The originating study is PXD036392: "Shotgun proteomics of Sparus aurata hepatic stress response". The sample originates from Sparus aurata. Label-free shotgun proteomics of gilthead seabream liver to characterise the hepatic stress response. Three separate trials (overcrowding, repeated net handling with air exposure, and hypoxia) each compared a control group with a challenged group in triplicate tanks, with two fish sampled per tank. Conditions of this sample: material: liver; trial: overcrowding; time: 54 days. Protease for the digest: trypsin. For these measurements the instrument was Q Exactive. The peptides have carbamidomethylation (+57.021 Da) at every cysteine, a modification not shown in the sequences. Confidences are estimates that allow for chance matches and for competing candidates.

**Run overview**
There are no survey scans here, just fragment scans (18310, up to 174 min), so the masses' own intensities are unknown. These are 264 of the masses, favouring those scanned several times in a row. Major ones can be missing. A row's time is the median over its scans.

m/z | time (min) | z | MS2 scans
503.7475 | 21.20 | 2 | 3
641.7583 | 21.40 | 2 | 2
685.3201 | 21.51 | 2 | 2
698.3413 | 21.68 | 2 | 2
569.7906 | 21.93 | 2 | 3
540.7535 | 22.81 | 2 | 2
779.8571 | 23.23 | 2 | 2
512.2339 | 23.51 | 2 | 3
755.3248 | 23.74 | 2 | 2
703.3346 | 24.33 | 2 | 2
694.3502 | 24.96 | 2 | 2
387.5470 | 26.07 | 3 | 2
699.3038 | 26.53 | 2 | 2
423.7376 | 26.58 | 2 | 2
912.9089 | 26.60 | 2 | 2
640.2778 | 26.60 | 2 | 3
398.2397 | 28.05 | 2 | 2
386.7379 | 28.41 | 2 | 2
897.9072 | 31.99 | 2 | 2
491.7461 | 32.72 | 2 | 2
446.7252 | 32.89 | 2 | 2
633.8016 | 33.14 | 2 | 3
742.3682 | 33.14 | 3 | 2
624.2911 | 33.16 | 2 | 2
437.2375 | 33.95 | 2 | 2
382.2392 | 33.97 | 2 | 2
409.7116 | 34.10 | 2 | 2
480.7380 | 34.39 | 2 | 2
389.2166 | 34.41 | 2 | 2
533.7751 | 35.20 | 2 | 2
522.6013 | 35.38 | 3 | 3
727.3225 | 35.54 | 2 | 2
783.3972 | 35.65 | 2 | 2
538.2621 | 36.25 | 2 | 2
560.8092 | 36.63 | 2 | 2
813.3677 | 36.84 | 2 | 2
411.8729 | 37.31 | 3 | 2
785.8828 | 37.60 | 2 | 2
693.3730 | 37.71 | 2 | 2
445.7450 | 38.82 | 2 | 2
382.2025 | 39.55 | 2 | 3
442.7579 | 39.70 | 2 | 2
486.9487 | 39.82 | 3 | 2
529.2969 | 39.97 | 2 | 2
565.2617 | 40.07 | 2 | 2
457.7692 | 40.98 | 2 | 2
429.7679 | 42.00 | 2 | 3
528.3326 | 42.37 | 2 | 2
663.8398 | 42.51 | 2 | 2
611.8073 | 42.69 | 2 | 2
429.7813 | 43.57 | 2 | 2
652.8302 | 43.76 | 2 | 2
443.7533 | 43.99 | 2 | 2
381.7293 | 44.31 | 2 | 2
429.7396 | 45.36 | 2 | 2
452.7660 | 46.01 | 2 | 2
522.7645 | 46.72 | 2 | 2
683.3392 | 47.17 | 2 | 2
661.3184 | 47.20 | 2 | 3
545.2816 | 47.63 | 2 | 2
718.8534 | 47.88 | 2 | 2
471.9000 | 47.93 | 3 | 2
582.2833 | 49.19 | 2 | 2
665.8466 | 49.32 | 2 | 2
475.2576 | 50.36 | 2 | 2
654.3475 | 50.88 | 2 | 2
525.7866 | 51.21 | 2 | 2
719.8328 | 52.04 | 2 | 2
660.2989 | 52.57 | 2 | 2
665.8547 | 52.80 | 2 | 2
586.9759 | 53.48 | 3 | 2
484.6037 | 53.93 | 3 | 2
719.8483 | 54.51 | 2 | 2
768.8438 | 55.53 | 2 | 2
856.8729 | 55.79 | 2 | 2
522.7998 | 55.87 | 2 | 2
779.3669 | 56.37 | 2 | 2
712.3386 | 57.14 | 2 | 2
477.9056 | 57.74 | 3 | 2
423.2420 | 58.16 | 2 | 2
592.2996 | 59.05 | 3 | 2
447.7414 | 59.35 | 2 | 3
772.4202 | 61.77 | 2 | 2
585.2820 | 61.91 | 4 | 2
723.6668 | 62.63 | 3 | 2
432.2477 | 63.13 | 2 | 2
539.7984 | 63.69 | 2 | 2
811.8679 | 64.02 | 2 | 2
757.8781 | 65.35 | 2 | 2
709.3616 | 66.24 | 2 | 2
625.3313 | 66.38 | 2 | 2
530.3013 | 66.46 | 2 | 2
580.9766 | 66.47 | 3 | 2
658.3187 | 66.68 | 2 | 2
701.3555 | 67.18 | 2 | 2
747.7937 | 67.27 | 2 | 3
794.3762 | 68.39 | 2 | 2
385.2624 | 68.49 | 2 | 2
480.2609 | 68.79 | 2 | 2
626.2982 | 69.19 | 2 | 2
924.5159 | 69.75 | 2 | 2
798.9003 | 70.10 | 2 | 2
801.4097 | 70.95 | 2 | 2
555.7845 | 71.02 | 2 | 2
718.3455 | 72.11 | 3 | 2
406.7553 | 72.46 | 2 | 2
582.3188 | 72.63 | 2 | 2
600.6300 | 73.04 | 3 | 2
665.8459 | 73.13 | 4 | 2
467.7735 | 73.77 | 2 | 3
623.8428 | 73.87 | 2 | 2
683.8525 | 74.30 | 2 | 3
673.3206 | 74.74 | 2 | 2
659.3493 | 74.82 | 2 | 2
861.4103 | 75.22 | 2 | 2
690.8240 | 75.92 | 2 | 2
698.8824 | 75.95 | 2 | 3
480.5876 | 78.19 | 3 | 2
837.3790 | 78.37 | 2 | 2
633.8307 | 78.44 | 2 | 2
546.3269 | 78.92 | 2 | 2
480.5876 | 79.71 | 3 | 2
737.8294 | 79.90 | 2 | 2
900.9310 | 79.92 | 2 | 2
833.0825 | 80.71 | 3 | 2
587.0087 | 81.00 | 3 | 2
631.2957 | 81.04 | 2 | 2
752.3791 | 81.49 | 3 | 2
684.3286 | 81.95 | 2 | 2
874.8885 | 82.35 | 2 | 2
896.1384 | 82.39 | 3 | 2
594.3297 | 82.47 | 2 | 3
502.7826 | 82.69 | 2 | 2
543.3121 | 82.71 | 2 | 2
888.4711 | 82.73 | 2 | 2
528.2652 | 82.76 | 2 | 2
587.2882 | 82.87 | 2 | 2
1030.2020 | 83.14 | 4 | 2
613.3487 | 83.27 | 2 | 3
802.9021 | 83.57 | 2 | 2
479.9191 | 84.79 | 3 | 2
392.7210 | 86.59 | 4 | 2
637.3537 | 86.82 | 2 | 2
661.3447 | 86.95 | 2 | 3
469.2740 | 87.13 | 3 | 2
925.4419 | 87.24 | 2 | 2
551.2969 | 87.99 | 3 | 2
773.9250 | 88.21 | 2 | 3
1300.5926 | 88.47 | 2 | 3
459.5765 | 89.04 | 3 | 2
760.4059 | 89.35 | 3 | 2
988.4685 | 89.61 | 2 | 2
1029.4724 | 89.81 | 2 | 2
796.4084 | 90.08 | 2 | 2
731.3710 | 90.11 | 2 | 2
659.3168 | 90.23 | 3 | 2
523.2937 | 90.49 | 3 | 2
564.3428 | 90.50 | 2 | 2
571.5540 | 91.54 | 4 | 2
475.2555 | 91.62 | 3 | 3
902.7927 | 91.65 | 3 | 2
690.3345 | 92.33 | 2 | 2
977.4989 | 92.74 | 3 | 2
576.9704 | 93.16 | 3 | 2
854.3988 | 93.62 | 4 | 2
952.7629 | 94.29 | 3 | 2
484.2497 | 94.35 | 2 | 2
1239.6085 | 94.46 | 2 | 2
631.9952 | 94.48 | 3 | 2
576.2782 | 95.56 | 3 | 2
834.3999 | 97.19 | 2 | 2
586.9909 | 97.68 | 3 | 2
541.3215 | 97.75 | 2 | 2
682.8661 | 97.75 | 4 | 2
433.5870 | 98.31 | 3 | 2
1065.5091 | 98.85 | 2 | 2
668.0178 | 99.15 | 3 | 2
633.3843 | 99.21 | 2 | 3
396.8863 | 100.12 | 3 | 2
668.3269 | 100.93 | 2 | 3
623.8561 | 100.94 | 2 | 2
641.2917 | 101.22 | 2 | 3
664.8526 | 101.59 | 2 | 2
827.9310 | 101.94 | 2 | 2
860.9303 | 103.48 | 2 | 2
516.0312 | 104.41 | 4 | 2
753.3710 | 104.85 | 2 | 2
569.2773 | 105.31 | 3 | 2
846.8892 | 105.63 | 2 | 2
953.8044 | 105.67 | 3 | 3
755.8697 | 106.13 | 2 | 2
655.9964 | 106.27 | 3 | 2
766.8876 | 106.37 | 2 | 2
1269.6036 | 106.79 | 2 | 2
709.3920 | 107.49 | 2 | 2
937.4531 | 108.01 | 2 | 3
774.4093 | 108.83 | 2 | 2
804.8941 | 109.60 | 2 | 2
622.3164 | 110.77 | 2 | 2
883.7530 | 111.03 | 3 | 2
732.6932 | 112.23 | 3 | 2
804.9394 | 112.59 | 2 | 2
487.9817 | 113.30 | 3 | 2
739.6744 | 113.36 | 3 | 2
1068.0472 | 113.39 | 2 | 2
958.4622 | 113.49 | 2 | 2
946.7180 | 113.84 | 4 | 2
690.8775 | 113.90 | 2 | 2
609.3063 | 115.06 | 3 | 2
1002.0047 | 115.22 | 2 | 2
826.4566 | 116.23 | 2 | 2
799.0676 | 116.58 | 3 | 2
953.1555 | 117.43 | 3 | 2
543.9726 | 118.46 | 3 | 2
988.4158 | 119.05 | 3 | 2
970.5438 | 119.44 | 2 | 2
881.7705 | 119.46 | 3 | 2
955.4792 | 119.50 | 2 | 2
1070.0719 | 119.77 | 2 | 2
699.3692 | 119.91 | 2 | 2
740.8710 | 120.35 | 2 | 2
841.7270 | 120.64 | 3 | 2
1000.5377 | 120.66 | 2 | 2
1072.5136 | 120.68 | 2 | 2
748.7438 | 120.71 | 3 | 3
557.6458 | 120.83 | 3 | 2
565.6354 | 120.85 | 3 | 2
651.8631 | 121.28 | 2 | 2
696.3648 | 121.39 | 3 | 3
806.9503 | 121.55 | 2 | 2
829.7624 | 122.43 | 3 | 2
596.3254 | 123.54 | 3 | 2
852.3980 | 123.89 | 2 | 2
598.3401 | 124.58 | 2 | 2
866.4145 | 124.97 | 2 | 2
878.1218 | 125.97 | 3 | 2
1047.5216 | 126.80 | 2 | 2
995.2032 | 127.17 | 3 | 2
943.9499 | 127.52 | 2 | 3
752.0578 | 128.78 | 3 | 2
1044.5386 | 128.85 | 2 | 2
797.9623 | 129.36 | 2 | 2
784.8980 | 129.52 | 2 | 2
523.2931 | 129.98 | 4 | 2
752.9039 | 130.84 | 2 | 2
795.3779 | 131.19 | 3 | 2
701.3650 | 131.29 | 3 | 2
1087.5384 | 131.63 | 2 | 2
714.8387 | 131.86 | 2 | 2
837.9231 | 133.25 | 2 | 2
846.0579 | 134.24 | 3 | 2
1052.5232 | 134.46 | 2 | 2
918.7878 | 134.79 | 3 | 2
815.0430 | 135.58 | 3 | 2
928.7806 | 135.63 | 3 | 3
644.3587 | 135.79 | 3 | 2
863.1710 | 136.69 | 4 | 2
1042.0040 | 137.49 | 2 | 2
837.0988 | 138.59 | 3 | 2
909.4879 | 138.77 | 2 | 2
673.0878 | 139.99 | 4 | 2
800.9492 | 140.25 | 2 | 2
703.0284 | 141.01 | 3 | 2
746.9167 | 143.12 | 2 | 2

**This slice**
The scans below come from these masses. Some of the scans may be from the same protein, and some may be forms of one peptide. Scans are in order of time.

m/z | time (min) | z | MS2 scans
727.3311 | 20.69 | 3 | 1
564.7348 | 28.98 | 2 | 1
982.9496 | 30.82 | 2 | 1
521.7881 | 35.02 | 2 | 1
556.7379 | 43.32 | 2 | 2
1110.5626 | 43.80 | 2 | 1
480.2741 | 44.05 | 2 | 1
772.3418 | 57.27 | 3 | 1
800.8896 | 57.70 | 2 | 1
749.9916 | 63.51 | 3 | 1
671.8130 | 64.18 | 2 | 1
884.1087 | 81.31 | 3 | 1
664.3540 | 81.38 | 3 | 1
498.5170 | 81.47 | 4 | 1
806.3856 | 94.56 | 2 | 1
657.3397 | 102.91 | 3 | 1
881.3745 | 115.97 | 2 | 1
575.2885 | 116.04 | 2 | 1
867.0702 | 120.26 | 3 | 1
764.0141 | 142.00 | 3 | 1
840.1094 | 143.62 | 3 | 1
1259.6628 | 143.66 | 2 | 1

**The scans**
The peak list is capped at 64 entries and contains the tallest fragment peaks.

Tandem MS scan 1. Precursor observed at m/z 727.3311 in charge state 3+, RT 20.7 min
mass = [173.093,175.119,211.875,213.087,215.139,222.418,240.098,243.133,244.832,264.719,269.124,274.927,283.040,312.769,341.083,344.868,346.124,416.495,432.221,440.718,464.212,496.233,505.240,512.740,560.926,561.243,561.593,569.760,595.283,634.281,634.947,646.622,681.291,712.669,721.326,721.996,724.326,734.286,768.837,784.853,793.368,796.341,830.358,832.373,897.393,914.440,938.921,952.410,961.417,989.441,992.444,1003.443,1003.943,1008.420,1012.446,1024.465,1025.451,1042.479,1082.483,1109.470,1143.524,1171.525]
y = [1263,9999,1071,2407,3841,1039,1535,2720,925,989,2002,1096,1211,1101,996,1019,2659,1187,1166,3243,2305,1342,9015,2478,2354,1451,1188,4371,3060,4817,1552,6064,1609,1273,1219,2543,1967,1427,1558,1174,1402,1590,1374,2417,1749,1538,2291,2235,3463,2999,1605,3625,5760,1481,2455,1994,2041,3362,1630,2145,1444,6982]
Candidates, best first: {"LEQEQREEEEREYQER": "firm"}
Fragment ions: y1 = 175.12 | y3 = 432.22 | y4 = 595.28 | y5 = 724.33 | y6^2+ = 440.72 | y7^2+ = 505.24 | y8^2+ = 569.76 | y9^2+ = 634.28 | y14^3+ = 646.62 | b2 = 243.13 | b8 = 1042.48 | b9 = 1171.53 | b14^2+ = 938.92 | b15^2+ = 1003.44 | y7-17 = 992.44 | y7-18^2+ = 496.23 | y8-17^2+ = 561.24 | y12-17^2+ = 832.37 | b8-18 = 1024.47 | b8-17 = 1025.45 | b8-18^2+ = 512.74 | b12-17^2+ = 784.85 | a2 = 215.14 | a9 = 1143.52 | precursor-18^3+ = 721.33 | b15^2+ isotope = 1003.94

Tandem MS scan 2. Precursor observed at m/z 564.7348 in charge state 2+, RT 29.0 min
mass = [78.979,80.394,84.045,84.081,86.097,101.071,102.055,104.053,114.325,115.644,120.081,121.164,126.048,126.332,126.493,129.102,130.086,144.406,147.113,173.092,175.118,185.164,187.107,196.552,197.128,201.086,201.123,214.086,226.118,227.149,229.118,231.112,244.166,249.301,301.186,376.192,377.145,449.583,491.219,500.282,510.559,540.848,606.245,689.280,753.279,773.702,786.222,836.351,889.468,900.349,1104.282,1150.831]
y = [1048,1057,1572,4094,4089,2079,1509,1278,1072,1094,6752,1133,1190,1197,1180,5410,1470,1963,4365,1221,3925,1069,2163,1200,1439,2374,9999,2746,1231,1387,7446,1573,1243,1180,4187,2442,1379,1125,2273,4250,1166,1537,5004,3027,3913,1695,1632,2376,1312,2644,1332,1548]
Candidates, best first: {"VEFM[+15.9949]DDSNR": "firm"}
Fragment ions: y1 = 175.12 | y4 = 491.22 | y5 = 606.25 | y6^2+ = 377.15 | y7 = 900.35 | b2 = 229.12 | b6 = 753.28 | y6-64 = 689.28 | y7-64 = 836.35 | a2 = 201.12 | E-18 immonium = 84.05 | E immonium = 102.06 | M immonium = 104.05 | F immonium = 120.08

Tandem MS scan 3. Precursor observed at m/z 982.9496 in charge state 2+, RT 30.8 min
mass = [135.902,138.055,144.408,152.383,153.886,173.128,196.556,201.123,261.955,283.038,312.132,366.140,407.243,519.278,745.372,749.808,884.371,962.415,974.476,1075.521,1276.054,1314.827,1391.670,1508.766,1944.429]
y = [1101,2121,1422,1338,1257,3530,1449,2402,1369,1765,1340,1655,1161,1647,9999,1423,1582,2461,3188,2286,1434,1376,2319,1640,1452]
Candidates, best first: {"SIEDESTQTTQPETAEAK": "good"}
Fragment ions: y5 = 519.28 | y7 = 745.37 | y9 = 974.48 | y10 = 1075.52 | y13 = 1391.67 | b2 = 201.12 | a2 = 173.13

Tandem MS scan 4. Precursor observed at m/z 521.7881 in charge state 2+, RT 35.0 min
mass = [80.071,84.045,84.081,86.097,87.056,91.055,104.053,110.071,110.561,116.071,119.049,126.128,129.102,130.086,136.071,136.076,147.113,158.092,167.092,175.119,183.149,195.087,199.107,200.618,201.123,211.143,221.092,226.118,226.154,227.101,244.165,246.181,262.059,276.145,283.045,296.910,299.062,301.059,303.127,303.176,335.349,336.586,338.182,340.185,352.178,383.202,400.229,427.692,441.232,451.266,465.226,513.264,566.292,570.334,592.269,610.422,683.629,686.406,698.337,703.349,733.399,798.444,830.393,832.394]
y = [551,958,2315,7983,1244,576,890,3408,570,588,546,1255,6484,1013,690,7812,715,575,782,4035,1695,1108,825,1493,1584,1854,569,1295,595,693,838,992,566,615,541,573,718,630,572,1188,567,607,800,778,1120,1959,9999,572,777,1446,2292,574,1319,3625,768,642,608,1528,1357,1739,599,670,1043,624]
Candidates, best first: no peptide assigned

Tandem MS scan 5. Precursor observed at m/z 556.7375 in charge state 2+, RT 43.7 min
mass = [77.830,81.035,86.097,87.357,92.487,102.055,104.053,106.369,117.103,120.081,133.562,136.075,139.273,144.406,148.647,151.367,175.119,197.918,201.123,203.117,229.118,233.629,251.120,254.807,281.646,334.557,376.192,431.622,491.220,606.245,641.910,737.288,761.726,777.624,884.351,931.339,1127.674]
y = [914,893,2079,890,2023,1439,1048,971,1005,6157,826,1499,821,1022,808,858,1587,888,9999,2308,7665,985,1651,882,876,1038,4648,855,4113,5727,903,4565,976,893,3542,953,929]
Relative to scan 2, this peptide measures about 15.99 Da lighter. Shared peaks include that scan's b2, y1, y4 and y5. Moved by the same mass: that scan's b6 to 737.29, y7 to 884.35.
Candidates, best first: {"VEFMDDSNR": "firm"}
Fragment ions: y1 = 175.12 | y4 = 491.22 | y5 = 606.25 | y7 = 884.35 | b2 = 229.12 | b3 = 376.19 | b6 = 737.29 | a2 = 201.12 | E immonium = 102.06 | M immonium = 104.05 | F immonium = 120.08

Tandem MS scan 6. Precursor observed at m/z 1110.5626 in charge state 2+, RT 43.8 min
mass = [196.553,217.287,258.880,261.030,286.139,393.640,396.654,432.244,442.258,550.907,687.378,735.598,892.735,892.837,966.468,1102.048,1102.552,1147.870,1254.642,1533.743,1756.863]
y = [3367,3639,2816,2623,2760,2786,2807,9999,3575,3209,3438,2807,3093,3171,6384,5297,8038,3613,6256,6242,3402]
Candidates, best first: {"KPLGQYGPAGVADTTSGSTPTSK": "tentative"}
Fragment ions: y4 = 432.24 | y10 = 966.47 | y17 = 1533.74 | b6 = 687.38 | b13 = 1254.64 | precursor-17^2+ = 1102.05 | VAD internal = 286.14 | precursor-17^2+ isotope = 1102.55

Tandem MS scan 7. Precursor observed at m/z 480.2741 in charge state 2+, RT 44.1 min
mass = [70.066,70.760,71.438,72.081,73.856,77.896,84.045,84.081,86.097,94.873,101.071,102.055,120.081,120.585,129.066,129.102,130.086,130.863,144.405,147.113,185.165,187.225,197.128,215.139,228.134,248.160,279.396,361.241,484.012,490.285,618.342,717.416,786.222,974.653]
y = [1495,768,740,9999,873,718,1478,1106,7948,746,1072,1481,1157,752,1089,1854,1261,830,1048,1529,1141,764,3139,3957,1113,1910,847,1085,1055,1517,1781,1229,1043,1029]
Candidates, best first: {"EIVQELTK": "firm"}
Fragment ions: y1 = 147.11 | y2 = 248.16 | y3 = 361.24 | y4 = 490.29 | y5 = 618.34 | y6 = 717.42 | y1-18 = 129.10 | y1-17 = 130.09 | a1 = 102.06 | a2 = 215.14 | VQ internal = 228.13 | V immonium = 72.08 | E-18 immonium = 84.05 | K-17 immonium = 84.08 | L/I immonium = 86.10 | Q immonium = 101.07

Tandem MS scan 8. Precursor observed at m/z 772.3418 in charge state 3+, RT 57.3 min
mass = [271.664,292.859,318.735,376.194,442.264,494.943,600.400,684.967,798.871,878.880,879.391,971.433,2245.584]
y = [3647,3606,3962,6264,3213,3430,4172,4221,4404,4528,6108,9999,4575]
Candidates, best first: {"TGSQGQCTQVRVEFMDDSNR": "tentative"}
Fragment ions: y3 = 376.19 | y13^2+ = 798.87 | y14^2+ = 878.88 | y16^2+ = 971.43

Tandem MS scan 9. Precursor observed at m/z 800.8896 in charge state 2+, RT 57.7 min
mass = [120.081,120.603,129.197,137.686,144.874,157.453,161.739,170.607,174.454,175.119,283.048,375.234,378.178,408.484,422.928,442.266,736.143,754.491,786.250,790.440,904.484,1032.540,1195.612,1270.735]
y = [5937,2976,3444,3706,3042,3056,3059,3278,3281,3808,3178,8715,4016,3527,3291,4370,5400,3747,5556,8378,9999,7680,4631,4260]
Candidates, best first: {"SGGGFYQNSQTVSIR": "good"}
Fragment ions: y1 = 175.12 | y3 = 375.23 | y7 = 790.44 | y8 = 904.48 | y9 = 1032.54 | y10 = 1195.61 | F immonium = 120.08

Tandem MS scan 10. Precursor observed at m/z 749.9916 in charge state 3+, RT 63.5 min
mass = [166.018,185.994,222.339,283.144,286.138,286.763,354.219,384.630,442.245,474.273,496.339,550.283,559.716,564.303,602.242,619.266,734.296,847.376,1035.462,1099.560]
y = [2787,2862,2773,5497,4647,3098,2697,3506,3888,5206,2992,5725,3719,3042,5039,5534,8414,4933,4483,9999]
Candidates, best first: {"FYTSHNGMQFSTIDQDNDK": "tentative"}
Fragment ions: y5 = 619.27 | y6 = 734.30 | y7 = 847.38 | y9 = 1035.46 | y5-17 = 602.24 | a2 = 283.14

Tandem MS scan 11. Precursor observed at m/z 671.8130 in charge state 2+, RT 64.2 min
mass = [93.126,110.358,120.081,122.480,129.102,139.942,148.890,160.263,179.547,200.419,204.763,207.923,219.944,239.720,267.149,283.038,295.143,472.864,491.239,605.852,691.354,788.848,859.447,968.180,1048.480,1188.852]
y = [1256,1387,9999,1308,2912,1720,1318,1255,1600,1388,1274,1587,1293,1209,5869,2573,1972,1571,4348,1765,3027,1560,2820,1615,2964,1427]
Candidates, best first: {"FFNDQTVGQMR": "good"}
Fragment ions: y4 = 491.24 | y6 = 691.35 | y9 = 1048.48 | b2 = 295.14 | a2 = 267.15 | F immonium = 120.08

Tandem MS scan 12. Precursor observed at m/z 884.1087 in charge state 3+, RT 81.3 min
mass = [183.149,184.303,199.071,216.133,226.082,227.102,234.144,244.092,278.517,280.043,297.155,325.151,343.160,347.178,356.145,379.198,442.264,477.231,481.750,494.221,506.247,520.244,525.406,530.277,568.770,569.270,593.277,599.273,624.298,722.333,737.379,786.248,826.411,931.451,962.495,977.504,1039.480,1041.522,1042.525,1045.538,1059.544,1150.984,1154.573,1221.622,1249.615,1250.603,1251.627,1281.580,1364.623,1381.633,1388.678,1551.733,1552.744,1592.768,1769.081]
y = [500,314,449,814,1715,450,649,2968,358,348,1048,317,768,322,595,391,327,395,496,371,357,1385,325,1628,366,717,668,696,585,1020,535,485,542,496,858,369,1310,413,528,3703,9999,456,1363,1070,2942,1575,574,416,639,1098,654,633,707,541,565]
Candidates, best first: {"ENVPEESRPATGNPLPPQIFNESK": "good"}
Fragment ions: y2 = 234.14 | y4 = 477.23 | y5 = 624.30 | y6 = 737.38 | y8 = 962.50 | y8^2+ = 481.75 | y9 = 1059.54 | y9^2+ = 530.28 | y19^2+ = 1041.52 | y21^2+ = 1154.57 | b2 = 244.09 | b3 = 343.16 | b13 = 1381.63 | y2-18 = 216.13 | y9-17 = 1042.53 | b2-18 = 226.08 | b3-18 = 325.15 | PE internal = 227.10 | PEE internal = 356.15 | PEESR internal = 599.27

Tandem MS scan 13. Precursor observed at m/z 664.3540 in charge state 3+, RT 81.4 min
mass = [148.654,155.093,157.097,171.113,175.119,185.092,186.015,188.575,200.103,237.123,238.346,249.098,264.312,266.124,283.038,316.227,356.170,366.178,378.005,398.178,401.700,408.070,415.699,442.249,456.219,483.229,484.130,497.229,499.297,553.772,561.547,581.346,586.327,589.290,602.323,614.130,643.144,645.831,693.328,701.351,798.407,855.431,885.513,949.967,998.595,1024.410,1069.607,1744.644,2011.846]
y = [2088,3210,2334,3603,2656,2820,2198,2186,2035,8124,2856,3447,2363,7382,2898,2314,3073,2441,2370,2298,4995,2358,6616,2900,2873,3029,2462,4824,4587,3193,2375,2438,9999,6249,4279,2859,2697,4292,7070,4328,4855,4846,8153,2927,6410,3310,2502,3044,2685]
Candidates, best first: {"HQAQIDHYLALVNNQVK": "firm"}
Fragment ions: y5 = 602.32 | y8 = 885.51 | y9 = 998.60 | b2 = 266.12 | b6 = 693.33 | b7^2+ = 415.70 | b8^2+ = 497.23 | b9^2+ = 553.77 | b10^2+ = 589.29 | b11^2+ = 645.83 | b2-17 = 249.10 | IDH internal = 366.18 | VNNQ internal = 456.22

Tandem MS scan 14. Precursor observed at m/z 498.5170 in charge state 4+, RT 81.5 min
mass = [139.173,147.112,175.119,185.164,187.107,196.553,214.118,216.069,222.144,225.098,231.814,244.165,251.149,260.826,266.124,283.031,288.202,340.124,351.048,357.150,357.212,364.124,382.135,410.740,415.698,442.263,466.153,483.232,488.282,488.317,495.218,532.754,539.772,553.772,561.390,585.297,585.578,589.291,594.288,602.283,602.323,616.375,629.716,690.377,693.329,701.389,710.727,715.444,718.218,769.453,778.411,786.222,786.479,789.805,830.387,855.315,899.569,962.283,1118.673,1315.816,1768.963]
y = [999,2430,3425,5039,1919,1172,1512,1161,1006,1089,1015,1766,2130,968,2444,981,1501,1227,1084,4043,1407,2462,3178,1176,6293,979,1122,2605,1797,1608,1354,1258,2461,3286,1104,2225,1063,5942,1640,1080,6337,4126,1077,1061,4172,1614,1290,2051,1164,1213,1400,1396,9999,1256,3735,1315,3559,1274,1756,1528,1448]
Same neutral mass as scan 13, in a different charge state and at about the same time. Recurring here: that scan's b2, b6, b7^2+, b9^2+, b10^2+ and y5.
Candidates, best first: {"HQAQIDHYLALVNNQVK": "firm"}
Fragment ions: y1 = 147.11 | y4 = 488.28 | y5 = 602.32 | y6 = 701.39 | b2 = 266.12 | b6 = 693.33 | b7 = 830.39 | b7^2+ = 415.70 | b9^2+ = 553.77 | b10^2+ = 589.29 | y3-17 = 357.21 | y5-17 = 585.30 | NNQ internal = 357.15

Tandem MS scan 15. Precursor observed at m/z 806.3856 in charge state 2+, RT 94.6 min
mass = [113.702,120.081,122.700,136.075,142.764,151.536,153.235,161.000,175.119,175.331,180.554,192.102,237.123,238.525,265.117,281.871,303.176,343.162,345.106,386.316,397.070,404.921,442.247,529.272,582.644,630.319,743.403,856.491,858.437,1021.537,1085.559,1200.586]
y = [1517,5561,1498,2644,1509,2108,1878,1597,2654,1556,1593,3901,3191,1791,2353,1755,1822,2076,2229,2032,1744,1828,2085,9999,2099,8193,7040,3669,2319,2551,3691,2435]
Candidates, best first: {"YTFDNDLLTPEQR": "firm"}
Fragment ions: y1 = 175.12 | y2 = 303.18 | y4 = 529.27 | y5 = 630.32 | y6 = 743.40 | y7 = 856.49 | y9 = 1085.56 | y10 = 1200.59 | b2 = 265.12 | a2 = 237.12 | NDL internal = 343.16 | DND internal = 345.11 | F immonium = 120.08 | Y immonium = 136.08

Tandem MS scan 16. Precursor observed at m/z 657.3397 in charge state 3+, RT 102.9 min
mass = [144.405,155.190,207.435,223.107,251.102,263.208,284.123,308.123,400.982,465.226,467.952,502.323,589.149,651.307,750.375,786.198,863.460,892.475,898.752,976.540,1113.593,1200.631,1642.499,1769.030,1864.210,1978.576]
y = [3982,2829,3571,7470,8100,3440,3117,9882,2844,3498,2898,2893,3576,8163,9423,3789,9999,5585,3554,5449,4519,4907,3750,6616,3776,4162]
Candidates, best first: {"SGPGETLQSHLLVFEAER": "good"}
Fragment ions: y5 = 651.31 | y6 = 750.38 | y7 = 863.46 | y8 = 976.54 | y9 = 1113.59 | y10 = 1200.63 | PGE internal = 284.12

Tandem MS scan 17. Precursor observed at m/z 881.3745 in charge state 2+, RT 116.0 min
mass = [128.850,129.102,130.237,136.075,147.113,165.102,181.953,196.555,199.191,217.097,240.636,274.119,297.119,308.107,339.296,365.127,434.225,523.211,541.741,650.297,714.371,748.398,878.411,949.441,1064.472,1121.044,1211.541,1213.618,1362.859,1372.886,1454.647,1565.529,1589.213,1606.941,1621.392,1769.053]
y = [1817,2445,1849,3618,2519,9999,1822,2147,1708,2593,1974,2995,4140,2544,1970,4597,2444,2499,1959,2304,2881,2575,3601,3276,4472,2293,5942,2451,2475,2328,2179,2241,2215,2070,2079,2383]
Candidates, best first: {"FCGWFDADLSETGEK": "firm"}
Fragment ions: y1 = 147.11 | y4 = 434.23 | y6 = 650.30 | y8 = 878.41 | y9 = 949.44 | y10 = 1064.47 | y11 = 1211.54 | y13 = 1454.65 | b2 = 308.11 | b3 = 365.13 | y1-18 = 129.10

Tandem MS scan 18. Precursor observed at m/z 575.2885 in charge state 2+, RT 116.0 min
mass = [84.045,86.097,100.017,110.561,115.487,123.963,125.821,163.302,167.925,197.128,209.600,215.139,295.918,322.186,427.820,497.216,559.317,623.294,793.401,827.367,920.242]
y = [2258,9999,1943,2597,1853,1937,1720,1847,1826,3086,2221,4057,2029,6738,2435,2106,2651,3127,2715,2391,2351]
Candidates, best first: {"ELNGLWDFR": "good"}
Fragment ions: y2 = 322.19 | y4 = 623.29 | y6 = 793.40 | a2 = 215.14 | E-18 immonium = 84.05 | L/I immonium = 86.10

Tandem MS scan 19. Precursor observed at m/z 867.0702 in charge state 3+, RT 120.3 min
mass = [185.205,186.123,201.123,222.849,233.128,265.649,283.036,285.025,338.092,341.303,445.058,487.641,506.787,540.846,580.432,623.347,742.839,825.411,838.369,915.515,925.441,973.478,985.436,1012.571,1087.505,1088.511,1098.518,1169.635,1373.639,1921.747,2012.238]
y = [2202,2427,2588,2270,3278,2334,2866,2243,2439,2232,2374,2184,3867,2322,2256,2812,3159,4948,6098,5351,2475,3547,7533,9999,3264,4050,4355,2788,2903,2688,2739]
Candidates, best first: {"HGAQLSEDFIQGTQDFSDTSFIR": "good"}
Fragment ions: y5 = 623.35 | y7 = 825.41 | y9 = 1087.51 | y12 = 1373.64 | b8 = 838.37 | b9 = 985.44 | b10 = 1098.52 | y13-17^2+ = 742.84 | y9 isotope = 1088.51

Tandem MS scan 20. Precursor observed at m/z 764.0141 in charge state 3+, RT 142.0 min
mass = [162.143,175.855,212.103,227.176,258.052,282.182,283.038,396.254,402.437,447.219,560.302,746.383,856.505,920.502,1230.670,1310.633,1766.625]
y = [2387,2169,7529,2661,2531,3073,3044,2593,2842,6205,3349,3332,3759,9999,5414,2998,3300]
Candidates, best first: {"NGFGYLSPDDTTEFWLGNEK": "tentative"}
Fragment ions: y4 = 447.22 | y5 = 560.30 | y6 = 746.38

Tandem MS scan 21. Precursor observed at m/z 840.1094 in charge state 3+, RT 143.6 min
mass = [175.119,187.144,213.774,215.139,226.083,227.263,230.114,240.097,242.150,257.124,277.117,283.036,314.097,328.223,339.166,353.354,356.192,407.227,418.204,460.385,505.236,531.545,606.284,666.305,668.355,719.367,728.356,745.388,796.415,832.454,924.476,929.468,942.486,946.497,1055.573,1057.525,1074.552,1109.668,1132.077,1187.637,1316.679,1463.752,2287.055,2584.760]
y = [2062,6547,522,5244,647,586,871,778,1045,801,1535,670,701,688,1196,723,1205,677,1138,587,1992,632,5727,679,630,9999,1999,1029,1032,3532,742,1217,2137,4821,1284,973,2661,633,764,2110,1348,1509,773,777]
Candidates, best first: {"TIITQEQQIFELQNLITSNER": "firm"}
Fragment ions: y1 = 175.12 | y3 = 418.20 | y4 = 505.24 | y5 = 606.28 | y6 = 719.37 | y7 = 832.45 | y8 = 946.50 | y9 = 1074.55 | y10 = 1187.64 | y11 = 1316.68 | y12 = 1463.75 | b2 = 215.14 | b3 = 328.22 | b8 = 942.49 | b9 = 1055.57 | y8-17 = 929.47 | y9-17 = 1057.53 | b6-18 = 668.36 | b7-18 = 796.42 | b8-18 = 924.48 | a2 = 187.14 | TQ internal = 230.11 | QI internal = 242.15 | QQ internal = 257.12 | FE internal = 277.12 | LQN internal = 356.19

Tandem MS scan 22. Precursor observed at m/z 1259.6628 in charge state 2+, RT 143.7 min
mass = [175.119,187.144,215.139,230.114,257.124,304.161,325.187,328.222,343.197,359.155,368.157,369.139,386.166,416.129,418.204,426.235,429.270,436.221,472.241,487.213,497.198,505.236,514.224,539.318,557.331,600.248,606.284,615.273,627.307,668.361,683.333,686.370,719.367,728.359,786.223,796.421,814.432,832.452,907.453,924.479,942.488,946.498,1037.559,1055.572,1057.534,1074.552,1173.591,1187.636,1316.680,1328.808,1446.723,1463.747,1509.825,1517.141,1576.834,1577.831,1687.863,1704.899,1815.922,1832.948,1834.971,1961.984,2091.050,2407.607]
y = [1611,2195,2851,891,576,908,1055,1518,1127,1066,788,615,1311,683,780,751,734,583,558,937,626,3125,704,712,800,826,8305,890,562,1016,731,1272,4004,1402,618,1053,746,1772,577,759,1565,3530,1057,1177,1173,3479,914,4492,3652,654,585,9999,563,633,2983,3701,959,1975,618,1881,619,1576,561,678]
Same neutral mass as scan 21, in a different charge state and at about the same time. Recurring here: scan 21's y5, y6, y7, y8, y9, y10, y11 and y12.
Candidates, best first: {"TIITQEQQIFELQNLITSNER": "firm"}
Fragment ions: y1 = 175.12 | y2 = 304.16 | y3 = 418.20 | y4 = 505.24 | y5 = 606.28 | y6 = 719.37 | y7 = 832.45 | y8 = 946.50 | y9 = 1074.55 | y10 = 1187.64 | y11 = 1316.68 | y12 = 1463.75 | y13 = 1576.83 | y14 = 1704.90 | y15 = 1832.95 | y16 = 1961.98 | b2 = 215.14 | b3 = 328.22 | b4 = 429.27 | b5 = 557.33 | b6 = 686.37 | b7 = 814.43 | b8 = 942.49 | b9 = 1055.57 | y9-17 = 1057.53 | y12-17 = 1446.72 | y14-17 = 1687.86 | y15-17 = 1815.92 | b5-18 = 539.32 | b6-18 = 668.36 | b7-18 = 796.42 | b8-18 = 924.48 | b9-18 = 1037.56 | a2 = 187.14 | TQ internal = 230.11 | QQ internal = 257.12 | ITQ-18 internal = 325.19 | ITQ internal = 343.20 | TQE internal = 359.16 | QEQ-18 internal = 368.16 | QEQ internal = 386.17 | ITQE internal = 472.24 | TQEQ internal = 487.21 | QEQQ internal = 514.22 | y13 isotope = 1577.83

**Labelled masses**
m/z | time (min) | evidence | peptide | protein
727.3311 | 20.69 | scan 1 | LEQEQREEEEREYQER | EIF3A
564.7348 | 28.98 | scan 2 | VEFM[+15.9949]DDSNR | RPS28
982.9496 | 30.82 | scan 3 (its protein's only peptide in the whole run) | SIEDESTQTTQPETAEAK | OPTN (rests on one peptide)
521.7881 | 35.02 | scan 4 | unknown | -
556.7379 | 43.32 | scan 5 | VEFMDDSNR | RPS28
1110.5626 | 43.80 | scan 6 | KPLGQYGPAGVADTTSGSTPTSK (uncertain) | EEF1B2, if the peptide is right
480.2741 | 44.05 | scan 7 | EIVQELTK | LCP1
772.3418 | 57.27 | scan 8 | TGSQGQCTQVRVEFMDDSNR (uncertain) | RPS28, if the peptide is right
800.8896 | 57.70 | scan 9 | SGGGFYQNSQTVSIR | KIF5B
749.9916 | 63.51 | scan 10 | FYTSHNGMQFSTIDQDNDK (uncertain) | FGG, if the peptide is right
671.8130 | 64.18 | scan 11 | FFNDQTVGQMR | CASP3
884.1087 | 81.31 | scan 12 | ENVPEESRPATGNPLPPQIFNESK | SH3BGRL
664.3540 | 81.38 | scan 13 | HQAQIDHYLALVNNQVK | rtn4a
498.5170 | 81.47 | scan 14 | HQAQIDHYLALVNNQVK | rtn4a
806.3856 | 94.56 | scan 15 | YTFDNDLLTPEQR | PHYH
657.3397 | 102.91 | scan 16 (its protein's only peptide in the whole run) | SGPGETLQSHLLVFEAER | Zgc:154075 (A0A671TKZ0) (rests on one peptide)
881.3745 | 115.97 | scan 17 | FCGWFDADLSETGEK | Phosphoglycerate mutase (A0A671YQM0)
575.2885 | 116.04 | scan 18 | ELNGLWDFR | GUSB
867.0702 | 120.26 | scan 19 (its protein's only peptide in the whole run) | HGAQLSEDFIQGTQDFSDTSFIR | AGT (rests on one peptide)
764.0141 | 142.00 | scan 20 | NGFGYLSPDDTTEFWLGNEK (uncertain) | FGG, if the peptide is right
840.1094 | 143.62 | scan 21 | TIITQEQQIFELQNLITSNER | FGG
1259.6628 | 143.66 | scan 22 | TIITQEQQIFELQNLITSNER | FGG